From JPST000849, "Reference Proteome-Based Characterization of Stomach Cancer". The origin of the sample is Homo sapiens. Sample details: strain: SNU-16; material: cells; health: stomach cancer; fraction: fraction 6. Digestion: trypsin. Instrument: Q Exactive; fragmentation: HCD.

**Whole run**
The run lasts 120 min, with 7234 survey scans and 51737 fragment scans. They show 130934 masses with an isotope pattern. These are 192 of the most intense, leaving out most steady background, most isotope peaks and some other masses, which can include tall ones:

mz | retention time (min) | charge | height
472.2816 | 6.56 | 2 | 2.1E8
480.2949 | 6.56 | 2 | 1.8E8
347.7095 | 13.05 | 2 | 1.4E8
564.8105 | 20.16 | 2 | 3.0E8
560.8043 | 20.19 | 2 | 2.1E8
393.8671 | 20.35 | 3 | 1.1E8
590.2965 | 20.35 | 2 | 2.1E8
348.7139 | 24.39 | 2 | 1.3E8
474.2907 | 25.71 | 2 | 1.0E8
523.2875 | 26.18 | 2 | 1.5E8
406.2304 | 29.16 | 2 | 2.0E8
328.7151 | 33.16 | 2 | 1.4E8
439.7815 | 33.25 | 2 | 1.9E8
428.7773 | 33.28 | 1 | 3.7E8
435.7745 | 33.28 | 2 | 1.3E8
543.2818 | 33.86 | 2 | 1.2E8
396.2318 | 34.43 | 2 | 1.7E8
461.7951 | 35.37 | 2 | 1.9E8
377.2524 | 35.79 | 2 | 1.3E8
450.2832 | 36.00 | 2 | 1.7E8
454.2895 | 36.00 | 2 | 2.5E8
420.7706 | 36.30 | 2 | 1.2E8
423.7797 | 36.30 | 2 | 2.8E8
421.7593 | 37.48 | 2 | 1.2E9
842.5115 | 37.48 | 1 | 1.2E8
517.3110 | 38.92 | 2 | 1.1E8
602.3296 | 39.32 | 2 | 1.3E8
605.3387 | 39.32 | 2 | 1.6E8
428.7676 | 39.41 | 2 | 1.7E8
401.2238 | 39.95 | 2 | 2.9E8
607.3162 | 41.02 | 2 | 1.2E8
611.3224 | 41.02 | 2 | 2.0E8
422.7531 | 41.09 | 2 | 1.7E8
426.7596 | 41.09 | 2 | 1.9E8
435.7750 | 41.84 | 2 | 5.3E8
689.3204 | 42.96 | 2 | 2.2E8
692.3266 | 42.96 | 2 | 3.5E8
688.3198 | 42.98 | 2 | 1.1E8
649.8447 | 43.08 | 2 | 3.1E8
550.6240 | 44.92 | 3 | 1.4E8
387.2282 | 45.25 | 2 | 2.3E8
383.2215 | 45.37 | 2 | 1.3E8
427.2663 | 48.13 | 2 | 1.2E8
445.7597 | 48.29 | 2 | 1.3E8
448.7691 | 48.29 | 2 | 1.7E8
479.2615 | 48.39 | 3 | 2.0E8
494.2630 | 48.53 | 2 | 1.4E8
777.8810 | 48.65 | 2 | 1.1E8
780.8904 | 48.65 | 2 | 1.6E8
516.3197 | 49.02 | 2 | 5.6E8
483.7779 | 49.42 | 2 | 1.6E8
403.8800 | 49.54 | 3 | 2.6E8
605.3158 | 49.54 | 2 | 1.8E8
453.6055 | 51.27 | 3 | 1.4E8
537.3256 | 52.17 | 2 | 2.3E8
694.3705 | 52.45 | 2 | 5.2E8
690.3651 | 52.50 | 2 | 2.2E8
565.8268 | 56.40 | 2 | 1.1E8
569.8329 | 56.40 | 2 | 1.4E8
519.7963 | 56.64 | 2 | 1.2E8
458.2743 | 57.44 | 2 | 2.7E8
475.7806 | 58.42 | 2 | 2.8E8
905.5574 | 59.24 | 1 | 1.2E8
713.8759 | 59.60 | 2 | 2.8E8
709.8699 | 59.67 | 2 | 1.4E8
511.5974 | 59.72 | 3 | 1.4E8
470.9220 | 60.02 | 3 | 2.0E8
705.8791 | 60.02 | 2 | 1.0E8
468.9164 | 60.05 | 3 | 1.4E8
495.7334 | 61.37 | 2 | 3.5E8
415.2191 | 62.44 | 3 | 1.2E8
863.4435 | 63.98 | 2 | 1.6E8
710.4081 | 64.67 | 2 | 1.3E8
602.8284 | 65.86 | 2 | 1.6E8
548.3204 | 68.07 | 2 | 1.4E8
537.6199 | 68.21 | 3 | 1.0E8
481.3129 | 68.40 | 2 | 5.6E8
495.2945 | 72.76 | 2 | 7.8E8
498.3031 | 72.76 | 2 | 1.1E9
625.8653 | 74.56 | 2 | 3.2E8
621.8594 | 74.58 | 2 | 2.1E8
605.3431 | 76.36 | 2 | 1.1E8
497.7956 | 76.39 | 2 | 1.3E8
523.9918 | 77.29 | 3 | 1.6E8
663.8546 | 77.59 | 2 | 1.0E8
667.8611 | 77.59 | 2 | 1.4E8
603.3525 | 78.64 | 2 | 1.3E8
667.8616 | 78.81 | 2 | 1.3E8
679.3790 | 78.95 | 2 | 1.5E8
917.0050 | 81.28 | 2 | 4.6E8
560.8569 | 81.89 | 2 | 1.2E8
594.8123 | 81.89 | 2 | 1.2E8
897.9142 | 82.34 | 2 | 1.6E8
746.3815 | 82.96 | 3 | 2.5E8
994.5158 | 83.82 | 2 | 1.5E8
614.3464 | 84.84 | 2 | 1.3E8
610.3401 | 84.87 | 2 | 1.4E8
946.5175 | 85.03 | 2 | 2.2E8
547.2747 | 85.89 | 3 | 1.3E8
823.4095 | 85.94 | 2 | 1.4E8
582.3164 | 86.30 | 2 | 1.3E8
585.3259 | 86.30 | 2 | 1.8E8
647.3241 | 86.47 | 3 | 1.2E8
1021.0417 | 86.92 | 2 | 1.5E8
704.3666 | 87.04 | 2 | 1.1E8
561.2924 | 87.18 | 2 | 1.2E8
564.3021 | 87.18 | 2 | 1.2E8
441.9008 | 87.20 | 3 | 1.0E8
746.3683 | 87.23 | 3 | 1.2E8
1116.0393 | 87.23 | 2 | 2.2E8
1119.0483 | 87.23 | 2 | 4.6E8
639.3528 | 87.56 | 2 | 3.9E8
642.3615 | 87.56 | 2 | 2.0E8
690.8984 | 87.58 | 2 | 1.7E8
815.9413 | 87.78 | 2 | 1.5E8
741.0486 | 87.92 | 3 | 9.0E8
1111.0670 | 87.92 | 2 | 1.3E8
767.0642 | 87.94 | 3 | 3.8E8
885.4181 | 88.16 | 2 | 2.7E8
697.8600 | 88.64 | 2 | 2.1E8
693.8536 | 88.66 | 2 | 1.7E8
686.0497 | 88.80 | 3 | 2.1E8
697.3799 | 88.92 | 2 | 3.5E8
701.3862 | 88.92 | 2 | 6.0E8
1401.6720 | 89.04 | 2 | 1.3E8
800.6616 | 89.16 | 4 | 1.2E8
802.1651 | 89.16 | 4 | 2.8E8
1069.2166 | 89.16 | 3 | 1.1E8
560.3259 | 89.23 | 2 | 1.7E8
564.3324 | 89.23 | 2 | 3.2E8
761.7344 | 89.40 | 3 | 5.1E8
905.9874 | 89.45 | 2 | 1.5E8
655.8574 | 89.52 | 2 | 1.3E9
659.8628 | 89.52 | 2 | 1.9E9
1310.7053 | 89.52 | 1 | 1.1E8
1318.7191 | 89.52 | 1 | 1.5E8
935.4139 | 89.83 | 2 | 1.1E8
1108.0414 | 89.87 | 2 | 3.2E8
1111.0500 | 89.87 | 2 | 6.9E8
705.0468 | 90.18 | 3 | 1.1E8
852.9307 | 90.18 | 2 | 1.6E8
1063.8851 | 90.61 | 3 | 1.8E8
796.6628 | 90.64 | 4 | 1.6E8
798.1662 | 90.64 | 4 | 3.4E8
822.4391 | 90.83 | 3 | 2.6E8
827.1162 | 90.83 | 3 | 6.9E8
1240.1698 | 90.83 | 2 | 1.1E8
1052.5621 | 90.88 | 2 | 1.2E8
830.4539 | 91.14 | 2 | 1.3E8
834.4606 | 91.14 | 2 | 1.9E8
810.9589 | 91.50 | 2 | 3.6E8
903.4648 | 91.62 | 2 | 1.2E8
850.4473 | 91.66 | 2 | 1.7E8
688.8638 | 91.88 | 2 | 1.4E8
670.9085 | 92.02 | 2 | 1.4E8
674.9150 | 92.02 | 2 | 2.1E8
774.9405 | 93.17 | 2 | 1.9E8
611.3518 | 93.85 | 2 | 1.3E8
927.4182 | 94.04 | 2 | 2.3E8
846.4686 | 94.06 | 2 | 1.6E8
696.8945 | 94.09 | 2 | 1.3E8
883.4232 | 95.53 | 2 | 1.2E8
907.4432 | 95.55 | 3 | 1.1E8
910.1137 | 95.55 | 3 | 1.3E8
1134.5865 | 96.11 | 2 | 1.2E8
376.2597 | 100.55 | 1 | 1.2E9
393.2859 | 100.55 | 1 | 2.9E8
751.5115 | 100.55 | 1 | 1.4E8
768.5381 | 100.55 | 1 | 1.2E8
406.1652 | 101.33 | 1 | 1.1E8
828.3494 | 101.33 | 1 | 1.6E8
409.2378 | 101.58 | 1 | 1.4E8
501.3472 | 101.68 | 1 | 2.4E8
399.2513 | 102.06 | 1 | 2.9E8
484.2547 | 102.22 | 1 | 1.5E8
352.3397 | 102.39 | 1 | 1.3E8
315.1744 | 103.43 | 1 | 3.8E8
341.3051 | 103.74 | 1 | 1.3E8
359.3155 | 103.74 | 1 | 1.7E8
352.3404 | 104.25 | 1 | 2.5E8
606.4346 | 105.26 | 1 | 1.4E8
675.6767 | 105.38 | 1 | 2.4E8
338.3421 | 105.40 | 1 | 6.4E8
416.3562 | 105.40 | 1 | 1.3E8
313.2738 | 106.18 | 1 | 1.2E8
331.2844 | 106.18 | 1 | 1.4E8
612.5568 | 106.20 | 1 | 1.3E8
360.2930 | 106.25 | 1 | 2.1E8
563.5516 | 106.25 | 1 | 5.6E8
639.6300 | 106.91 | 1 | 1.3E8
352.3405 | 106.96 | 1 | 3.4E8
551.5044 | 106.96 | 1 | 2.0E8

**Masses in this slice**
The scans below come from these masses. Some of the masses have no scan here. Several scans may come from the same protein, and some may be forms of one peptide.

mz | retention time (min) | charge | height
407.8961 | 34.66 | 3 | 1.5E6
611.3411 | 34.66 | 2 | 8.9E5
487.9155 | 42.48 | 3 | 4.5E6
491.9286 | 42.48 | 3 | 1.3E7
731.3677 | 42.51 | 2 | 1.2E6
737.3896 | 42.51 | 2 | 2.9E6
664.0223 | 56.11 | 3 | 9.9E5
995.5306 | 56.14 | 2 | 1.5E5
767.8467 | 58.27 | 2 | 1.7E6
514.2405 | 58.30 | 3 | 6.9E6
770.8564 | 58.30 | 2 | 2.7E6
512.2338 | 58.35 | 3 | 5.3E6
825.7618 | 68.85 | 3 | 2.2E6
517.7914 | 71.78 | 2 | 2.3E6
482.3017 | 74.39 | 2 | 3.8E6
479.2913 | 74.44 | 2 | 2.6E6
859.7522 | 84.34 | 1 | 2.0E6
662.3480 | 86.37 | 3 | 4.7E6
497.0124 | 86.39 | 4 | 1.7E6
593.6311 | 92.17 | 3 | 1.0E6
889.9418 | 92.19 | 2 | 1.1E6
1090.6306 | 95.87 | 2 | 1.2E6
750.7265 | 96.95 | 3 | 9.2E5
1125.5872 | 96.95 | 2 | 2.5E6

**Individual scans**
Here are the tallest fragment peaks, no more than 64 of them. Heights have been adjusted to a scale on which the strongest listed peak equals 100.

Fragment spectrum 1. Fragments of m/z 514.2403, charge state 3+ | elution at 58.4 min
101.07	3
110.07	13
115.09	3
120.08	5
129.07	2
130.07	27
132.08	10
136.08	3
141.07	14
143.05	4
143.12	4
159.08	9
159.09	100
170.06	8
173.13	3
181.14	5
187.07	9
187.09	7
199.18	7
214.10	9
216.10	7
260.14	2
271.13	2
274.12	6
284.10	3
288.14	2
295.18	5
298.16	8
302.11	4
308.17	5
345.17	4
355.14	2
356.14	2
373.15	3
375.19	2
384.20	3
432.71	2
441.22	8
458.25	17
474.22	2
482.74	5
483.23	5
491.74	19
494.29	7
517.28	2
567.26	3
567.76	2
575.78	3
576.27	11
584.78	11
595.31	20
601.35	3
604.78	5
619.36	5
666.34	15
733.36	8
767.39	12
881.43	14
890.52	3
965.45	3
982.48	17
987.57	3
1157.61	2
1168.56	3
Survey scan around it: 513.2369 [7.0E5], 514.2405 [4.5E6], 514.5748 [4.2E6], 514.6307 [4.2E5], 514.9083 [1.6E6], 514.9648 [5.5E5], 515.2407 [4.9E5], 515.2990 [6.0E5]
Interpreted peaks: 159.09 (Imm-W), 595.31 (y4+), 491.74 (y8++), 458.25 (y3+), 982.48 (y8+), 666.34 (y5+), 881.43 (y7+), 110.07 (Imm-H), 767.39 (y6+), 584.78 (y9++), 576.27 (y9-NH3++), 187.07 (b2+), 159.08 (a2+), 441.22 (y7++), 298.16 (y4++), 216.10 (internal TN), 274.12 (internal DW-CO), 181.14 (y1+), 295.18 (y2+), 483.23 (y8-NH3++), 482.74 (y8-H2O++), 302.11 (internal DW), 373.15 (b3+), 1168.56 (y9+), 136.08 (Imm-Y), 575.78 (y9-H2O++), 965.45 (y8-NH3+), 375.19 (y6-H2O++), 432.71 (y7-NH3++), 355.14 (b3-H2O+), 260.14 (internal WT-CO), 288.14 (internal WT)
Putative peptide: ADWWTNTAHYNR[+6.0201] 0.99
Protein: Pre-mRNA-processing-splicing factor 8 (PRPF8, Q6P2Q9)

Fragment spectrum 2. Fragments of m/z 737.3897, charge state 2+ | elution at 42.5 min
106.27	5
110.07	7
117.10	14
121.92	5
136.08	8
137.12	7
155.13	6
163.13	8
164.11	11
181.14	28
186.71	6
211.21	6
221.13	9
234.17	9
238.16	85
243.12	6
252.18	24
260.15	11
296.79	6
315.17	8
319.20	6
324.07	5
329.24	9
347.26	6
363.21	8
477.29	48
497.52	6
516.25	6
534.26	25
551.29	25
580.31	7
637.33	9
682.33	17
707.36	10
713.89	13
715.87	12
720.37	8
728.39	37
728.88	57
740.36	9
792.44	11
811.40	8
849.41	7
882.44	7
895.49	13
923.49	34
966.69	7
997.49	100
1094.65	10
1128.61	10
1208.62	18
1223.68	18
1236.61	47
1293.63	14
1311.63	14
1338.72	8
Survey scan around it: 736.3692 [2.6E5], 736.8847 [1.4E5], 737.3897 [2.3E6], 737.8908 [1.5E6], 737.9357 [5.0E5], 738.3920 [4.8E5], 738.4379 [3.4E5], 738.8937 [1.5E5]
Interpreted peaks: 997.49 (y9+), 238.16 (y2+), 728.88 (p-NH3++), 477.29 (b4+), 1236.61 (b11+), 728.39 (p-H2O++), 923.49 (b8+), 181.14 (y1+), 534.26 (y5-NH3+), 551.29 (y5+), 1208.62 (a11+), 682.33 (y6+), 1293.63 (b12+), 895.49 (a8+), 792.44 (b7+), 164.11 (y1-NH3+), 637.33 (y11++), 221.13 (y2-NH3+), 811.40 (y7-H2O+), 315.17 (b3+), 163.13 (y1-H2O+), 580.31 (y10++)
Putative peptide: LSNR[+6.0201]PAFMPSEGR[+6.0201] 0.99
Protein: Alpha-actinin-1 (ACTN1, P12814)

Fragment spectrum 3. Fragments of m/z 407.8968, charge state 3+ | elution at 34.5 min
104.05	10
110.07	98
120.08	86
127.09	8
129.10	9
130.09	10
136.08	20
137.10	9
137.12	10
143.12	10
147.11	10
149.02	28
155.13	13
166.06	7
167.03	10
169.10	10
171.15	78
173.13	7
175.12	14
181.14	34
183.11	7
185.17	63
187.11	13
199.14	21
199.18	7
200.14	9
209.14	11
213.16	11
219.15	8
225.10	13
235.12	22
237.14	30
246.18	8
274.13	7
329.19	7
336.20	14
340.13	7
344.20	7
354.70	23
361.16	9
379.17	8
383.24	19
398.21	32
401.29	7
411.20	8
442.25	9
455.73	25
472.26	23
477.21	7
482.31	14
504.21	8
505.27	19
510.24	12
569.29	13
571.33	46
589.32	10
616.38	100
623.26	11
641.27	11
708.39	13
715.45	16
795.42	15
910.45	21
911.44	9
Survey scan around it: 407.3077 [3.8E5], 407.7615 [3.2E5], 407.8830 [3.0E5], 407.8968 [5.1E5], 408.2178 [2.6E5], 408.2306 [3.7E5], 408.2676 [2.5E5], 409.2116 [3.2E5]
Interpreted peaks: 110.07 (Imm-H), 185.17 (a2+), 571.33 (y4+), 181.14 (y1+), 398.21 (y6++), 455.73 (y7++), 354.70 (y5++), 472.26 (y3+), 910.45 (y7+), 136.08 (Imm-Y), 505.27 (y8++), 795.42 (y6+), 708.39 (y5+), 213.16 (b2+), 344.20 (y2+), 340.13 (internal DSH)
Putative peptide: LVVDSHVQYR[+6.0201] 0.99
Protein: Pre-mRNA-processing-splicing factor 8 (PRPF8, Q6P2Q9)

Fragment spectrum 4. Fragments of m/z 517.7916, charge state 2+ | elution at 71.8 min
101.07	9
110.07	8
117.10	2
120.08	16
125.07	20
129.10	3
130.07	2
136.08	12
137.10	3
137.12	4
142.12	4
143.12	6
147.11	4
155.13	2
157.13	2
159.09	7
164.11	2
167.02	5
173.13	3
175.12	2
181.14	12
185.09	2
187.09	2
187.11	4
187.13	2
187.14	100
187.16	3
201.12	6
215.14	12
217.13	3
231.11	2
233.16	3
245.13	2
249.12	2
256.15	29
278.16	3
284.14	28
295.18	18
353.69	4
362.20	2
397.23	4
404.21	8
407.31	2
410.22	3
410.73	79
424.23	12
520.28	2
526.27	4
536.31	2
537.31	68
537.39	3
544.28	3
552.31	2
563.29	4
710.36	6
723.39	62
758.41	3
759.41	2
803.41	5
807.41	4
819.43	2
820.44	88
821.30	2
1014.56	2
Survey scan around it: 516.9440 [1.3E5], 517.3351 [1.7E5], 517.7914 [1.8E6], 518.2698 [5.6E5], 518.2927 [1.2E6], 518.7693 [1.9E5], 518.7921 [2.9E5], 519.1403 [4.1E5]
Interpreted peaks: 187.14 (a2+), 820.44 (y6+), 410.73 (y6++), 537.31 (y4+), 723.39 (y5+), 256.15 (internal PW-CO), 284.14 (internal PW), 295.18 (y2+), 424.23 (y3+), 215.14 (b2+), 181.14 (y1+), 159.09 (Imm-W), 803.41 (y6-NH3+), 397.23 (internal IPW), 353.69 (y5-NH3++), 526.27 (internal PWLE), 278.16 (y2-NH3+), 520.28 (y4-NH3+), 164.11 (y1-NH3+), 362.20 (y5++)
Putative peptide: TIPWLENR[+6.0201] 0.99
Protein: Alpha-actinin-1 (ACTN1, P12814) (or a close relative)

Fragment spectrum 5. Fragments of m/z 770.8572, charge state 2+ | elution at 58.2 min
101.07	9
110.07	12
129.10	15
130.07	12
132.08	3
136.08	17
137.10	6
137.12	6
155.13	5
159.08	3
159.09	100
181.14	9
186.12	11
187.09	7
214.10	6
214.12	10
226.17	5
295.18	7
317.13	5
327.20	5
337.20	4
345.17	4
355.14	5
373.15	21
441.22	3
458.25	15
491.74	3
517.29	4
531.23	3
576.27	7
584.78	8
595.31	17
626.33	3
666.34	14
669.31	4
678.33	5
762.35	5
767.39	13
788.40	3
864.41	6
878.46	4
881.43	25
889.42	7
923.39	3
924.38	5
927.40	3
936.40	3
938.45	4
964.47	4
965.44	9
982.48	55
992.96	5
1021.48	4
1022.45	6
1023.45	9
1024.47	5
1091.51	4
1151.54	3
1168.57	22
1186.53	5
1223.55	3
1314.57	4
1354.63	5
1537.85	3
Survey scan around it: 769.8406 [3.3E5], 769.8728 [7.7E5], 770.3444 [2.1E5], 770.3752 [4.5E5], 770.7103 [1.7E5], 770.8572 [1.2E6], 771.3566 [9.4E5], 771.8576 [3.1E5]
Same neutral mass as scan 1, at another charge and at about the same time. Recurring here: that scan's y5+, y6+, y7+, y7++, y8+, y8++, y9+ and y9++.
Interpreted peaks: 159.09 (Imm-W), 982.48 (y8+), 881.43 (y7+), 1168.57 (y9+), 373.15 (b3+), 595.31 (y4+), 136.08 (Imm-Y), 458.25 (y3+), 666.34 (y5+), 767.39 (y6+), 110.07 (Imm-H), 965.44 (y8-NH3+), 181.14 (y1+), 584.78 (y9++), 295.18 (y2+), 576.27 (y9-NH3++), 864.41 (y7-NH3+), 1354.63 (y10+), 762.35 (p-NH3++), 355.14 (b3-H2O+), 669.31 (y10-NH3++), 964.47 (y8-H2O+), 491.74 (y8++), 441.22 (y7++), 1151.54 (y9-NH3+), 159.08 (a2+)
Putative peptide: ADWWTNTAHYNR[+6.0201] 0.99
Protein: Pre-mRNA-processing-splicing factor 8 (PRPF8, Q6P2Q9)

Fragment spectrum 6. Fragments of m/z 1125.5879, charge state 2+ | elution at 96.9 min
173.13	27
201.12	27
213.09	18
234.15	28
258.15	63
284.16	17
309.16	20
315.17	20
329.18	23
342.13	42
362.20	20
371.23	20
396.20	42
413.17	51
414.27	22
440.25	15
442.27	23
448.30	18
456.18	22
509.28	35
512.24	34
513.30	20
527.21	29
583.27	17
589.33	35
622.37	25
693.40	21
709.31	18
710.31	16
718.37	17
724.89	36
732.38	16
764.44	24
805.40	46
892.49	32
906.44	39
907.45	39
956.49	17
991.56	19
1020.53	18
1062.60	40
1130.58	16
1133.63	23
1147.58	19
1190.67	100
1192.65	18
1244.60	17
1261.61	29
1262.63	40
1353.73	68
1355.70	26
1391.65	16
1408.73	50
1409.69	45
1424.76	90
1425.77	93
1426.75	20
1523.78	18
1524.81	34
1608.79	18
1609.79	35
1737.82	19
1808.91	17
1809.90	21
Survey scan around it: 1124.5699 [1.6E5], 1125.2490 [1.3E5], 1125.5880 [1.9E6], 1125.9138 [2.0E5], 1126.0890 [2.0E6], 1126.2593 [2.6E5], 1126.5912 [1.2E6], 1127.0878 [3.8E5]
Interpreted peaks: 258.15 (b3+), 1408.73 (y12+), 805.40 (y7+), 907.45 (y8+ iso1), 906.44 (y8+), 589.33 (y5+), 1609.79 (y14+ iso1), 234.15 (y2+), 329.18 (internal LQS), 442.27 (b5+), 414.27 (a5+), 1809.90 (y16+ iso1), 362.20 (y3+), 513.30 (b6+), 371.23 (b4+), 1147.58 (y10+), 1608.79 (y14+), 718.37 (y6+), 1244.60 (y11-NH3+), 1808.91 (y16+), 1130.58 (y10-NH3+)
Putative peptide: SGILAAESIFNQLTSENLQSK 0.99
Protein: Electron transfer flavoprotein-ubiquinone oxidoreductase, mitochondrial (ETFDH, Q16134)

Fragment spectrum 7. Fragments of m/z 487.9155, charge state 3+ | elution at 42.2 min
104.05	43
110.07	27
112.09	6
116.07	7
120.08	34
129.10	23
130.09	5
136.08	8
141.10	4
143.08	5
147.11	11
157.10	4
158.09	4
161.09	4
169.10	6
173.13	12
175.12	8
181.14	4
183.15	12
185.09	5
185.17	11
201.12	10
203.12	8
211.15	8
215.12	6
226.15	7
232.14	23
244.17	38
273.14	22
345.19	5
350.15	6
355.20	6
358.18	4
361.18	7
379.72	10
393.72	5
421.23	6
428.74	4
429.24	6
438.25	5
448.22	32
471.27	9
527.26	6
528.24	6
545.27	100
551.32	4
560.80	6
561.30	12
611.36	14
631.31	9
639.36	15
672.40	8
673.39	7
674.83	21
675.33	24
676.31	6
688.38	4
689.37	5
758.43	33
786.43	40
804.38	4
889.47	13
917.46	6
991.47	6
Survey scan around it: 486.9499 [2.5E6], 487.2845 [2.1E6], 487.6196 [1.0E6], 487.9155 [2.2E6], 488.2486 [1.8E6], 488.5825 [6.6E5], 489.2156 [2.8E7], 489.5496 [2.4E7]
Interpreted peaks: 545.27 (y5+), 104.05 (Imm-M), 786.43 (b7+), 120.08 (Imm-F), 758.43 (a7+), 448.22 (y4+), 675.33 (y12++ iso1), 232.14 (y2+), 273.14 (y5++), 674.83 (y12++), 639.36 (b6+), 611.36 (a6+), 889.47 (a8+), 173.13 (a2+), 201.12 (b2+), 471.27 (b4+), 631.31 (y11++), 175.12 (y1+), 361.18 (y3+), 169.10 (internal PA), 917.46 (b8+), 528.24 (y5-NH3+), 676.31 (y6+), 112.09 (Imm-R-NH3), 215.12 (y2-NH3+), 991.47 (y9+), 527.26 (y5-H2O+), 393.72 (b7++), 185.09 (internal PS), 158.09 (y1-NH3+), 141.10 (internal PA-CO), 358.18 (internal SNR), 157.10 (internal PS-CO)
Putative peptide: LSNRPAFMPSEGR 0.99
Protein: Alpha-actinin-1 (ACTN1, P12814)

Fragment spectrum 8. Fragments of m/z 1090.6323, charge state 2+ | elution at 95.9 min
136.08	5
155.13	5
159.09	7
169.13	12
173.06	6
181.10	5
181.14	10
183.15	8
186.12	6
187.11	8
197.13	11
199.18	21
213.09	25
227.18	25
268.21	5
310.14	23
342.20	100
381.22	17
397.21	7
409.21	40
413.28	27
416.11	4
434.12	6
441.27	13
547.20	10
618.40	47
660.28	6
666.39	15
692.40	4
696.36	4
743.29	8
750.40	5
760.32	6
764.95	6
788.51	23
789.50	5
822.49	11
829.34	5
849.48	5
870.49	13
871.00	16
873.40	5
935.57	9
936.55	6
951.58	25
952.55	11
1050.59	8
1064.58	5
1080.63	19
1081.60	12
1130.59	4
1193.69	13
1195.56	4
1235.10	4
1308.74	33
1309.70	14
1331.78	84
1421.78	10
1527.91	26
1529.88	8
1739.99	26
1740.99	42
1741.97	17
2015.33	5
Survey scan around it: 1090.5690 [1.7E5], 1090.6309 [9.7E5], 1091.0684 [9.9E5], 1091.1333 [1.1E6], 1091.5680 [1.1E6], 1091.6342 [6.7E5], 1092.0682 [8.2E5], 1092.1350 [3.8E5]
Interpreted peaks: 342.20 (b3+), 1331.78 (y12+), 1740.99 (y16+ iso1), 409.21 (internal VPDP), 413.28 (a4+), 1527.91 (y14+), 1739.99 (y16+), 227.18 (b2+), 310.14 (internal PDP), 199.18 (a2+), 666.39 (y12++), 870.49 (y16++), 441.27 (b4+), 1081.60 (p-H2O++), 822.49 (y7+), 935.57 (y8+), 1050.59 (y9+), 397.21 (internal PALD), 155.13 (y1+), 268.21 (y2+), 849.48 (b8+), 750.40 (b7+)
Putative peptide: LIDVPDPVPALDLGQQLQLK[+8.0142] 0.99
Protein: Homeobox protein cut-like 1 (CUX1, P39880)

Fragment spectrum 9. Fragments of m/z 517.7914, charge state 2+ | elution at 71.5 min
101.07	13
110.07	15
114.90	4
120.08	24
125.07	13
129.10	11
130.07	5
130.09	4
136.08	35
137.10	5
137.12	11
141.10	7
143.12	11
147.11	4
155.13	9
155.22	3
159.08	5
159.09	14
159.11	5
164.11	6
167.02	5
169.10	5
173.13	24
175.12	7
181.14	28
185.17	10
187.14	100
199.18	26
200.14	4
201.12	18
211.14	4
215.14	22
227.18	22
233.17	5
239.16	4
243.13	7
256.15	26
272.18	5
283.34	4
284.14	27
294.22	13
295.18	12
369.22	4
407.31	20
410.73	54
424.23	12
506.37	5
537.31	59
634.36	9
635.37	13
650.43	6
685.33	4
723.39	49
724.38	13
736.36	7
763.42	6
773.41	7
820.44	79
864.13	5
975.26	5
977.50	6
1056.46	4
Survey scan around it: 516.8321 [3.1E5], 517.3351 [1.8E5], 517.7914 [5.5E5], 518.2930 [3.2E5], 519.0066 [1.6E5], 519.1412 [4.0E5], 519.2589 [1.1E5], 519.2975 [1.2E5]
The same precursor as scan 4 and at about the same time. The peaks in common include scan 4's b2+, y1+, y2+, y3+, y4+, y5+, y6+ and y6++.
Interpreted peaks: 187.14 (a2+), 820.44 (y6+), 537.31 (y4+), 410.73 (y6++), 723.39 (y5+), 181.14 (y1+), 284.14 (internal PW), 256.15 (internal PW-CO), 215.14 (b2+), 159.09 (Imm-W), 424.23 (y3+), 295.18 (y2+), 243.13 (internal LE), 164.11 (y1-NH3+), 211.14 (internal IP)
Putative peptide: TIPWLENR[+6.0201] 0.99
Protein: Alpha-actinin-1 (ACTN1, P12814) (or a close relative)

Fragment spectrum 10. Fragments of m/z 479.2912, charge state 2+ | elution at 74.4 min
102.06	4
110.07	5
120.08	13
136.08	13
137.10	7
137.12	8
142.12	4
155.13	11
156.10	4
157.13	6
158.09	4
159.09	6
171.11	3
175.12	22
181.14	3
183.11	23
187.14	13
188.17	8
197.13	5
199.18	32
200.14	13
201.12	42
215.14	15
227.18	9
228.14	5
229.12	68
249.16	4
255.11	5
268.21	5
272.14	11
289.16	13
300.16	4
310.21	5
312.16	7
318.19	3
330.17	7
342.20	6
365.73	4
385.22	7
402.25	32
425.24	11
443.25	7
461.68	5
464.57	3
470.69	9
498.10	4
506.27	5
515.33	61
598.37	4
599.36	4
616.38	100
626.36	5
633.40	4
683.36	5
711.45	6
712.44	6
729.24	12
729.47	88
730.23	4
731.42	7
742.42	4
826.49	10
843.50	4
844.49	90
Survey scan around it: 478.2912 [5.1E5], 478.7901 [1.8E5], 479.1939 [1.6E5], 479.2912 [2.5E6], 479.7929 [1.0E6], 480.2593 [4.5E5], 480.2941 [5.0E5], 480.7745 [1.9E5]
Interpreted peaks: 616.38 (y5+), 844.49 (y7+), 729.47 (y6+), 229.12 (b2+), 515.33 (y4+), 201.12 (a2+), 402.25 (y3+), 199.18 (internal LL-CO), 175.12 (y1+), 215.14 (internal LT), 200.14 (internal LN-CO), 289.16 (y2+), 187.14 (internal LT-CO), 272.14 (y2-NH3+), 425.24 (b4-H2O+), 826.49 (y7-H2O+), 227.18 (internal LL), 312.16 (internal DLT-H2O), 443.25 (b4+), 385.22 (y3-NH3+), 330.17 (internal DLT), 342.20 (b3+), 712.44 (y6-NH3+), 711.45 (y6-H2O+), 197.13 (internal LT-H2O), 228.14 (internal LN), 158.09 (y1-NH3+), 599.36 (y5-NH3+), 598.37 (y5-H2O+)
Putative peptide: IDLTLLNR 0.99
Protein: Pre-mRNA-processing-splicing factor 8 (PRPF8, Q6P2Q9)

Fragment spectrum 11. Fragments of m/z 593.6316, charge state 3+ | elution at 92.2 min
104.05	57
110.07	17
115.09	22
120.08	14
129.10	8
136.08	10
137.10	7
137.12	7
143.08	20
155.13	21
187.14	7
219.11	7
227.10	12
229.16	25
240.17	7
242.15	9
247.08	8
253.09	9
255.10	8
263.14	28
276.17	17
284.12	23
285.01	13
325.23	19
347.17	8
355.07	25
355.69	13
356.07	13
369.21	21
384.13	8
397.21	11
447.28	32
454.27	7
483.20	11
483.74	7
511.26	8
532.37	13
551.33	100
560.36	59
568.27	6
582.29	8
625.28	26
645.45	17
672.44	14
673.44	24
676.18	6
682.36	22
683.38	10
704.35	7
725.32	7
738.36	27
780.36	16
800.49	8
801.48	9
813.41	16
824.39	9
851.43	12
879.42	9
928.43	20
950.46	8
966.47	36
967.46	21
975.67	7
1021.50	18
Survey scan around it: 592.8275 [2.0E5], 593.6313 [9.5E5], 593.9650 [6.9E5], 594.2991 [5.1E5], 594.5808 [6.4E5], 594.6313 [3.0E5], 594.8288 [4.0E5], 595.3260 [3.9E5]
Interpreted peaks: 551.33 (y5+), 104.05 (Imm-M), 966.47 (b9+), 738.36 (b7+), 625.28 (b6+), 284.12 (internal PEG), 682.36 (y6+), 115.09 (a2+), 155.13 (y1+), 143.08 (b2+), 928.43 (y8+), 325.23 (y3+), 276.17 (y5++), 110.07 (Imm-H), 813.41 (y7+), 851.43 (b8+), 227.10 (internal PE), 397.21 (internal PEGI), 483.20 (internal VMHD), 242.15 (b3+), 253.09 (internal HD), 384.13 (internal MHD), 247.08 (internal DM), 454.27 (y4+), 137.12 (y1-H2O+), 483.74 (b9++)
Putative peptide: AAVMHDILDMMPEGIK[+8.0142] 0.99
Protein: Pre-mRNA-processing-splicing factor 8 (PRPF8, Q6P2Q9)

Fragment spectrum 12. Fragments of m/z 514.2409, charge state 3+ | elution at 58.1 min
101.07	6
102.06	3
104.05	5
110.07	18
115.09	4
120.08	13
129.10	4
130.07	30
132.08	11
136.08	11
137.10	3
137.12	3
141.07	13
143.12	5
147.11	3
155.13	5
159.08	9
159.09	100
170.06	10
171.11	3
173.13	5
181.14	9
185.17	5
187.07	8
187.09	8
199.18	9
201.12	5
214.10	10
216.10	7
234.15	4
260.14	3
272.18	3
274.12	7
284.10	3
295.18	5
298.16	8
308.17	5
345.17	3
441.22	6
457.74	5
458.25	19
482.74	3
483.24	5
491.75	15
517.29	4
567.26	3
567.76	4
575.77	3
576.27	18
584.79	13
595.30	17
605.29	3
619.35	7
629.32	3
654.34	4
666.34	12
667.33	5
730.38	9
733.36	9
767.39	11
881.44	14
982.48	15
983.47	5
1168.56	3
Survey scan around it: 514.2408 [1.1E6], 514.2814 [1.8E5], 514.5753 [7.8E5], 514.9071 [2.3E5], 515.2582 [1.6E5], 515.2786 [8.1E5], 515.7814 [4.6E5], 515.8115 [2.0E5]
The same neutral mass as scan 5, at another charge and at about the same time. Shared peaks include scan 5's y5+, y6+, y7+, y7++, y8+, y8++, y9+ and y9++.
Interpreted peaks: 159.09 (Imm-W), 458.25 (y3+), 110.07 (Imm-H), 576.27 (y9-NH3++), 595.30 (y4+), 982.48 (y8+), 491.75 (y8++), 881.44 (y7+), 584.79 (y9++), 666.34 (y5+), 767.39 (y6+), 136.08 (Imm-Y), 181.14 (y1+), 159.08 (a2+), 187.07 (b2+), 298.16 (y4++), 216.10 (internal TN), 441.22 (y7++), 295.18 (y2+), 483.24 (y8-NH3++), 482.74 (y8-H2O++), 1168.56 (y9+)
Putative peptide: ADWWTNTAHYNR[+6.0201] 0.99
Protein: Pre-mRNA-processing-splicing factor 8 (PRPF8, Q6P2Q9)

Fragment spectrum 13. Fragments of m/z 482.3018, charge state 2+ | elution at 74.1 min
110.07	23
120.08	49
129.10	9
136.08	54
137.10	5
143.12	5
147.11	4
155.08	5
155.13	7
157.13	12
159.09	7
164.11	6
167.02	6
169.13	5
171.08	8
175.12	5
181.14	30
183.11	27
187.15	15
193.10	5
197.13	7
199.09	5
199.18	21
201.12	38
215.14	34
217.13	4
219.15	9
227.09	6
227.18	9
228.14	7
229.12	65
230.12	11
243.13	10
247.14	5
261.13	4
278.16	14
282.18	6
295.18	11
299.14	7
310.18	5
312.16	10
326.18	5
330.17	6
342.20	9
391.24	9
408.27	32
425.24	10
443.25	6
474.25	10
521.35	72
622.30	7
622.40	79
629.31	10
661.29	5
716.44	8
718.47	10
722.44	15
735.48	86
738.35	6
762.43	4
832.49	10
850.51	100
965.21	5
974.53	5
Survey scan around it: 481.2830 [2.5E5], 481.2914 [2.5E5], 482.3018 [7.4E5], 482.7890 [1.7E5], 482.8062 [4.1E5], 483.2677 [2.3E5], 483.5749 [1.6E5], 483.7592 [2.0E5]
Compared with scan 10, the neutral mass is about 6.02 Da heavier. The peaks in common include that scan's b2+, b3+ and b4+. Moved by the same mass: that scan's y1+ to 181.14, y2+ to 295.18, y3+ to 408.27, y4+ to 521.35, y5+ to 622.40.
Interpreted peaks: 850.51 (y7+), 735.48 (y6+), 622.40 (y5+), 521.35 (y4+), 229.12 (b2+), 201.12 (a2+), 215.14 (internal LT), 408.27 (y3+), 181.14 (y1+), 199.18 (internal LL-CO), 187.15 (internal LT-CO), 278.16 (y2-NH3+), 295.18 (y2+), 312.16 (internal DLT-H2O), 425.24 (b4-H2O+), 391.24 (y3-NH3+), 227.18 (internal LL), 342.20 (b3+), 197.13 (internal LT-H2O), 228.14 (internal LN), 164.11 (y1-NH3+), 330.17 (internal DLT), 443.25 (b4+)
Putative peptide: IDLTLLNR[+6.0201] 0.99
Protein: Pre-mRNA-processing-splicing factor 8 (PRPF8, Q6P2Q9)

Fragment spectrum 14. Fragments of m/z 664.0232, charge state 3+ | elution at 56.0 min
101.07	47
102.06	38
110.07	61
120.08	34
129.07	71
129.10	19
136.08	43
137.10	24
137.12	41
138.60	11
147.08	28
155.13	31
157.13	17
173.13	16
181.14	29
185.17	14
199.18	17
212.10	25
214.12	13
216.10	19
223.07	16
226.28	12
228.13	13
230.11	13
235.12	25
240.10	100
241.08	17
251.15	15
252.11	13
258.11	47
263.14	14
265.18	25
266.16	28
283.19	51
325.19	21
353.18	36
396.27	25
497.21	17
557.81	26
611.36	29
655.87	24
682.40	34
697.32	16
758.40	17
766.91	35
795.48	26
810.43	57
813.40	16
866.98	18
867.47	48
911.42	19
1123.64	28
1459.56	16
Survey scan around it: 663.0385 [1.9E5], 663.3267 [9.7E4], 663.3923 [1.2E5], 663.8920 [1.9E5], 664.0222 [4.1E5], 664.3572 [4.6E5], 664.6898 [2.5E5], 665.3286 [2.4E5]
Interpreted peaks: 240.10 (b2-H2O+), 110.07 (Imm-H), 810.43 (y15++), 283.19 (y2+), 258.11 (b2+), 101.07 (Imm-Q), 137.12 (y1-H2O+), 102.06 (a1+), 353.18 (b3-H2O+), 766.91 (y14++), 682.40 (y6+), 155.13 (y1+), 611.36 (y5+), 266.16 (y2-NH3+), 795.48 (y7+), 396.27 (y3+), 265.18 (y2-H2O+), 216.10 (internal SQ), 866.98 (y16++), 241.08 (b2-NH3+), 758.40 (y14-NH3++), 252.11 (internal NH), 230.11 (a2+)
Putative peptide: EQLSSANHSLQLASQIQK[+8.0142] 0.99
Protein: Homeobox protein cut-like 1 (CUX1, P39880)

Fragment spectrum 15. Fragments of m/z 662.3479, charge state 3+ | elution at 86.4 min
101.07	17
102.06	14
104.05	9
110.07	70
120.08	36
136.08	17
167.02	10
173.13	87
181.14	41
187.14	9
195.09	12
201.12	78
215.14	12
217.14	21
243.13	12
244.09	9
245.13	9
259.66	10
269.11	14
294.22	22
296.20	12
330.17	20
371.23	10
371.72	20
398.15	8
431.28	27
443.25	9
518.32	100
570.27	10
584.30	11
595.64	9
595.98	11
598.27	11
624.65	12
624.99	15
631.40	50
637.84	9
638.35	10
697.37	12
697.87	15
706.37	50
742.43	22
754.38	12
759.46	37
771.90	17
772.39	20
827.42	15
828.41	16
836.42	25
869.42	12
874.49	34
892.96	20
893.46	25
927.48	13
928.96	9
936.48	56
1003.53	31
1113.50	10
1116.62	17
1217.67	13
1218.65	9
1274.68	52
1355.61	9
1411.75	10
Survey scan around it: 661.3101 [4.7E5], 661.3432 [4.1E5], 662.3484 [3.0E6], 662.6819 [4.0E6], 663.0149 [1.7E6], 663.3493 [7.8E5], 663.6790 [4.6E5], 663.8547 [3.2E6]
Interpreted peaks: 518.32 (y4+), 173.13 (a2+), 201.12 (b2+), 110.07 (Imm-H), 936.48 (y16++), 1274.68 (y11+), 706.37 (y12++), 631.40 (y5+), 181.14 (y1+), 759.46 (y6+), 874.49 (y7+), 1003.53 (y8+), 431.28 (y3+), 893.46 (y15++ iso1), 836.42 (y14++), 742.43 (y6-NH3+), 294.22 (y2+), 371.72 (y6-NH3++), 330.17 (internal SIE), 772.39 (y13++ iso1), 892.96 (y15++), 1116.62 (y9+), 101.07 (Imm-Q), 771.90 (y13++), 697.87 (y12-H2O++ iso1), 624.99 (y16+++ iso1), 827.42 (y14-H2O++), 269.11 (internal MH), 102.06 (Imm-E), 1217.67 (y10+), 927.48 (y16-H2O++), 697.37 (y12-H2O++), 296.20 (b3-H2O+), 195.09 (internal HG), 869.42 (b8+), 215.14 (internal TL), 243.13 (internal IE), 624.65 (y16+++), 595.98 (y15+++ iso1), 371.23 (y6-H2O++), 259.66 (y4++), 1411.75 (y12+), 104.05 (Imm-M), 443.25 (b4+), 637.84 (y11++), 244.09 (internal DQ), 595.64 (y15+++), 187.14 (internal TL-CO), 398.15 (internal EMH)
Putative peptide: ISIEMHGTLEDQLSHLR[+6.0201] 0.99
Protein: Alpha-actinin-1 (ACTN1, P12814)

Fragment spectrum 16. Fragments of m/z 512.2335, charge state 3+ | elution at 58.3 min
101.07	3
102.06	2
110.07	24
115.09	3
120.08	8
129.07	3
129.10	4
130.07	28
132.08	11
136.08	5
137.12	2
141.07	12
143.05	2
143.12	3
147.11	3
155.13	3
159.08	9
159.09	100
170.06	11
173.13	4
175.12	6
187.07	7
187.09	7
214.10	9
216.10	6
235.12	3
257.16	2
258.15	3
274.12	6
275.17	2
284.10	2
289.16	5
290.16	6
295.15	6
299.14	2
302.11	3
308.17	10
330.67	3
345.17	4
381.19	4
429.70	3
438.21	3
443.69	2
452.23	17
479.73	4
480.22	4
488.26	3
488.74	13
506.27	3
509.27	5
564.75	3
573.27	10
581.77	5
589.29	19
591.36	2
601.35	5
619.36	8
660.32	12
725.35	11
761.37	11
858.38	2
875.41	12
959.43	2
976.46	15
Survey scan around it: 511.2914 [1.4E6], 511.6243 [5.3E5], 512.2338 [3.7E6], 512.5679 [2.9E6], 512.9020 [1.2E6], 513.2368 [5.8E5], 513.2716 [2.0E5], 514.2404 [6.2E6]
Against scan 1, the neutral mass is about 6.02 Da lighter. Shared peaks include scan 1's b2+. Shifted by that mass, divided by the ion's charge: scan 1's y1+ to 175.12, y2+ to 289.16, y3+ to 452.23, y4+ to 589.29, y4++ to 295.15.
Interpreted peaks: 159.09 (Imm-W), 110.07 (Imm-H), 589.29 (y4+), 452.23 (y3+), 976.46 (y8+), 488.74 (y8++), 660.32 (y5+), 875.41 (y7+), 761.37 (y6+), 573.27 (y9-NH3++), 159.08 (a2+), 187.07 (b2+), 216.10 (internal TN), 295.15 (y4++), 175.12 (y1+), 274.12 (internal DW-CO), 289.16 (y2+), 581.77 (y9++), 136.08 (Imm-Y), 480.22 (y8-NH3++), 479.73 (y8-H2O++), 381.19 (y6++), 438.21 (y7++), 429.70 (y7-NH3++), 330.67 (y5++), 302.11 (internal DW), 858.38 (y7-NH3+), 959.43 (y8-NH3+)
Putative peptide: ADWWTNTAHYNR 0.99
Protein: Pre-mRNA-processing-splicing factor 8 (PRPF8, Q6P2Q9)

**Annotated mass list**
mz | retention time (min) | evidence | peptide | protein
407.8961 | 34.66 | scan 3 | LVVDSHVQYR[+6.0201] | PRPF8
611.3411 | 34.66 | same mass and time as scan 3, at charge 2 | LVVDSHVQYR[+6.0201] | PRPF8
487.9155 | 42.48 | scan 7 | LSNRPAFMPSEGR | ACTN1
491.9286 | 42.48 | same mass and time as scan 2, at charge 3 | LSNR[+6.0201]PAFMPSEGR[+6.0201] | ACTN1
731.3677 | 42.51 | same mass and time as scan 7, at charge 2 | LSNRPAFMPSEGR | ACTN1
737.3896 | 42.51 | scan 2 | LSNR[+6.0201]PAFMPSEGR[+6.0201] | ACTN1
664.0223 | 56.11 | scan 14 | EQLSSANHSLQLASQIQK[+8.0142] | CUX1
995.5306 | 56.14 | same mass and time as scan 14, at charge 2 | EQLSSANHSLQLASQIQK[+8.0142] | CUX1
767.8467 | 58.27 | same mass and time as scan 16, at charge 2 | ADWWTNTAHYNR | PRPF8
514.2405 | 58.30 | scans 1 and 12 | ADWWTNTAHYNR[+6.0201] | PRPF8
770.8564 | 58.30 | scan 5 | ADWWTNTAHYNR[+6.0201] | PRPF8
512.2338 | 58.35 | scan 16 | ADWWTNTAHYNR | PRPF8
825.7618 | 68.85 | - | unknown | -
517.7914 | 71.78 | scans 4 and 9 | TIPWLENR[+6.0201] | ACTN1 (or a close relative)
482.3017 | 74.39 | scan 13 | IDLTLLNR[+6.0201] | PRPF8
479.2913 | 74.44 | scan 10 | IDLTLLNR | PRPF8
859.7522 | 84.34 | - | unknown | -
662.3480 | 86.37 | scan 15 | ISIEMHGTLEDQLSHLR[+6.0201] | ACTN1
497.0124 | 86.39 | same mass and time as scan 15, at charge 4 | ISIEMHGTLEDQLSHLR[+6.0201] | ACTN1
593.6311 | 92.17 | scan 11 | AAVMHDILDMMPEGIK[+8.0142] | PRPF8
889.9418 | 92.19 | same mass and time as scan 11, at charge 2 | AAVMHDILDMMPEGIK[+8.0142] | PRPF8
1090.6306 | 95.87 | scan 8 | LIDVPDPVPALDLGQQLQLK[+8.0142] | CUX1
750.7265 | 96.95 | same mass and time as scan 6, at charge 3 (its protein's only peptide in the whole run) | SGILAAESIFNQLTSENLQSK | ETFDH (rests on one peptide)
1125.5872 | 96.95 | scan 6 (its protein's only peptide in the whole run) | SGILAAESIFNQLTSENLQSK | ETFDH (rests on one peptide)

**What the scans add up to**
- Scans 1, 3, 5, 10, 11, 12, 13 and 16: 4 peptides of Pre-mRNA-processing-splicing factor 8 (PRPF8, Q6P2Q9). These scans cover residues 556-565, 687-702, 747-758 and 988-995 of its 2335 residues.
- Scans 2, 4, 7, 9 and 15: 3 peptides of Alpha-actinin-1 (ACTN1, P12814). These scans cover residues 293-300, 347-359 and 656-672 of its 892 residues. 1 of the peptides could also come from a close relative.
- Scans 8 and 14: 2 peptides of Homeobox protein cut-like 1 (CUX1, P39880). These scans cover residues 85-104 and 255-272 of its 1505 residues.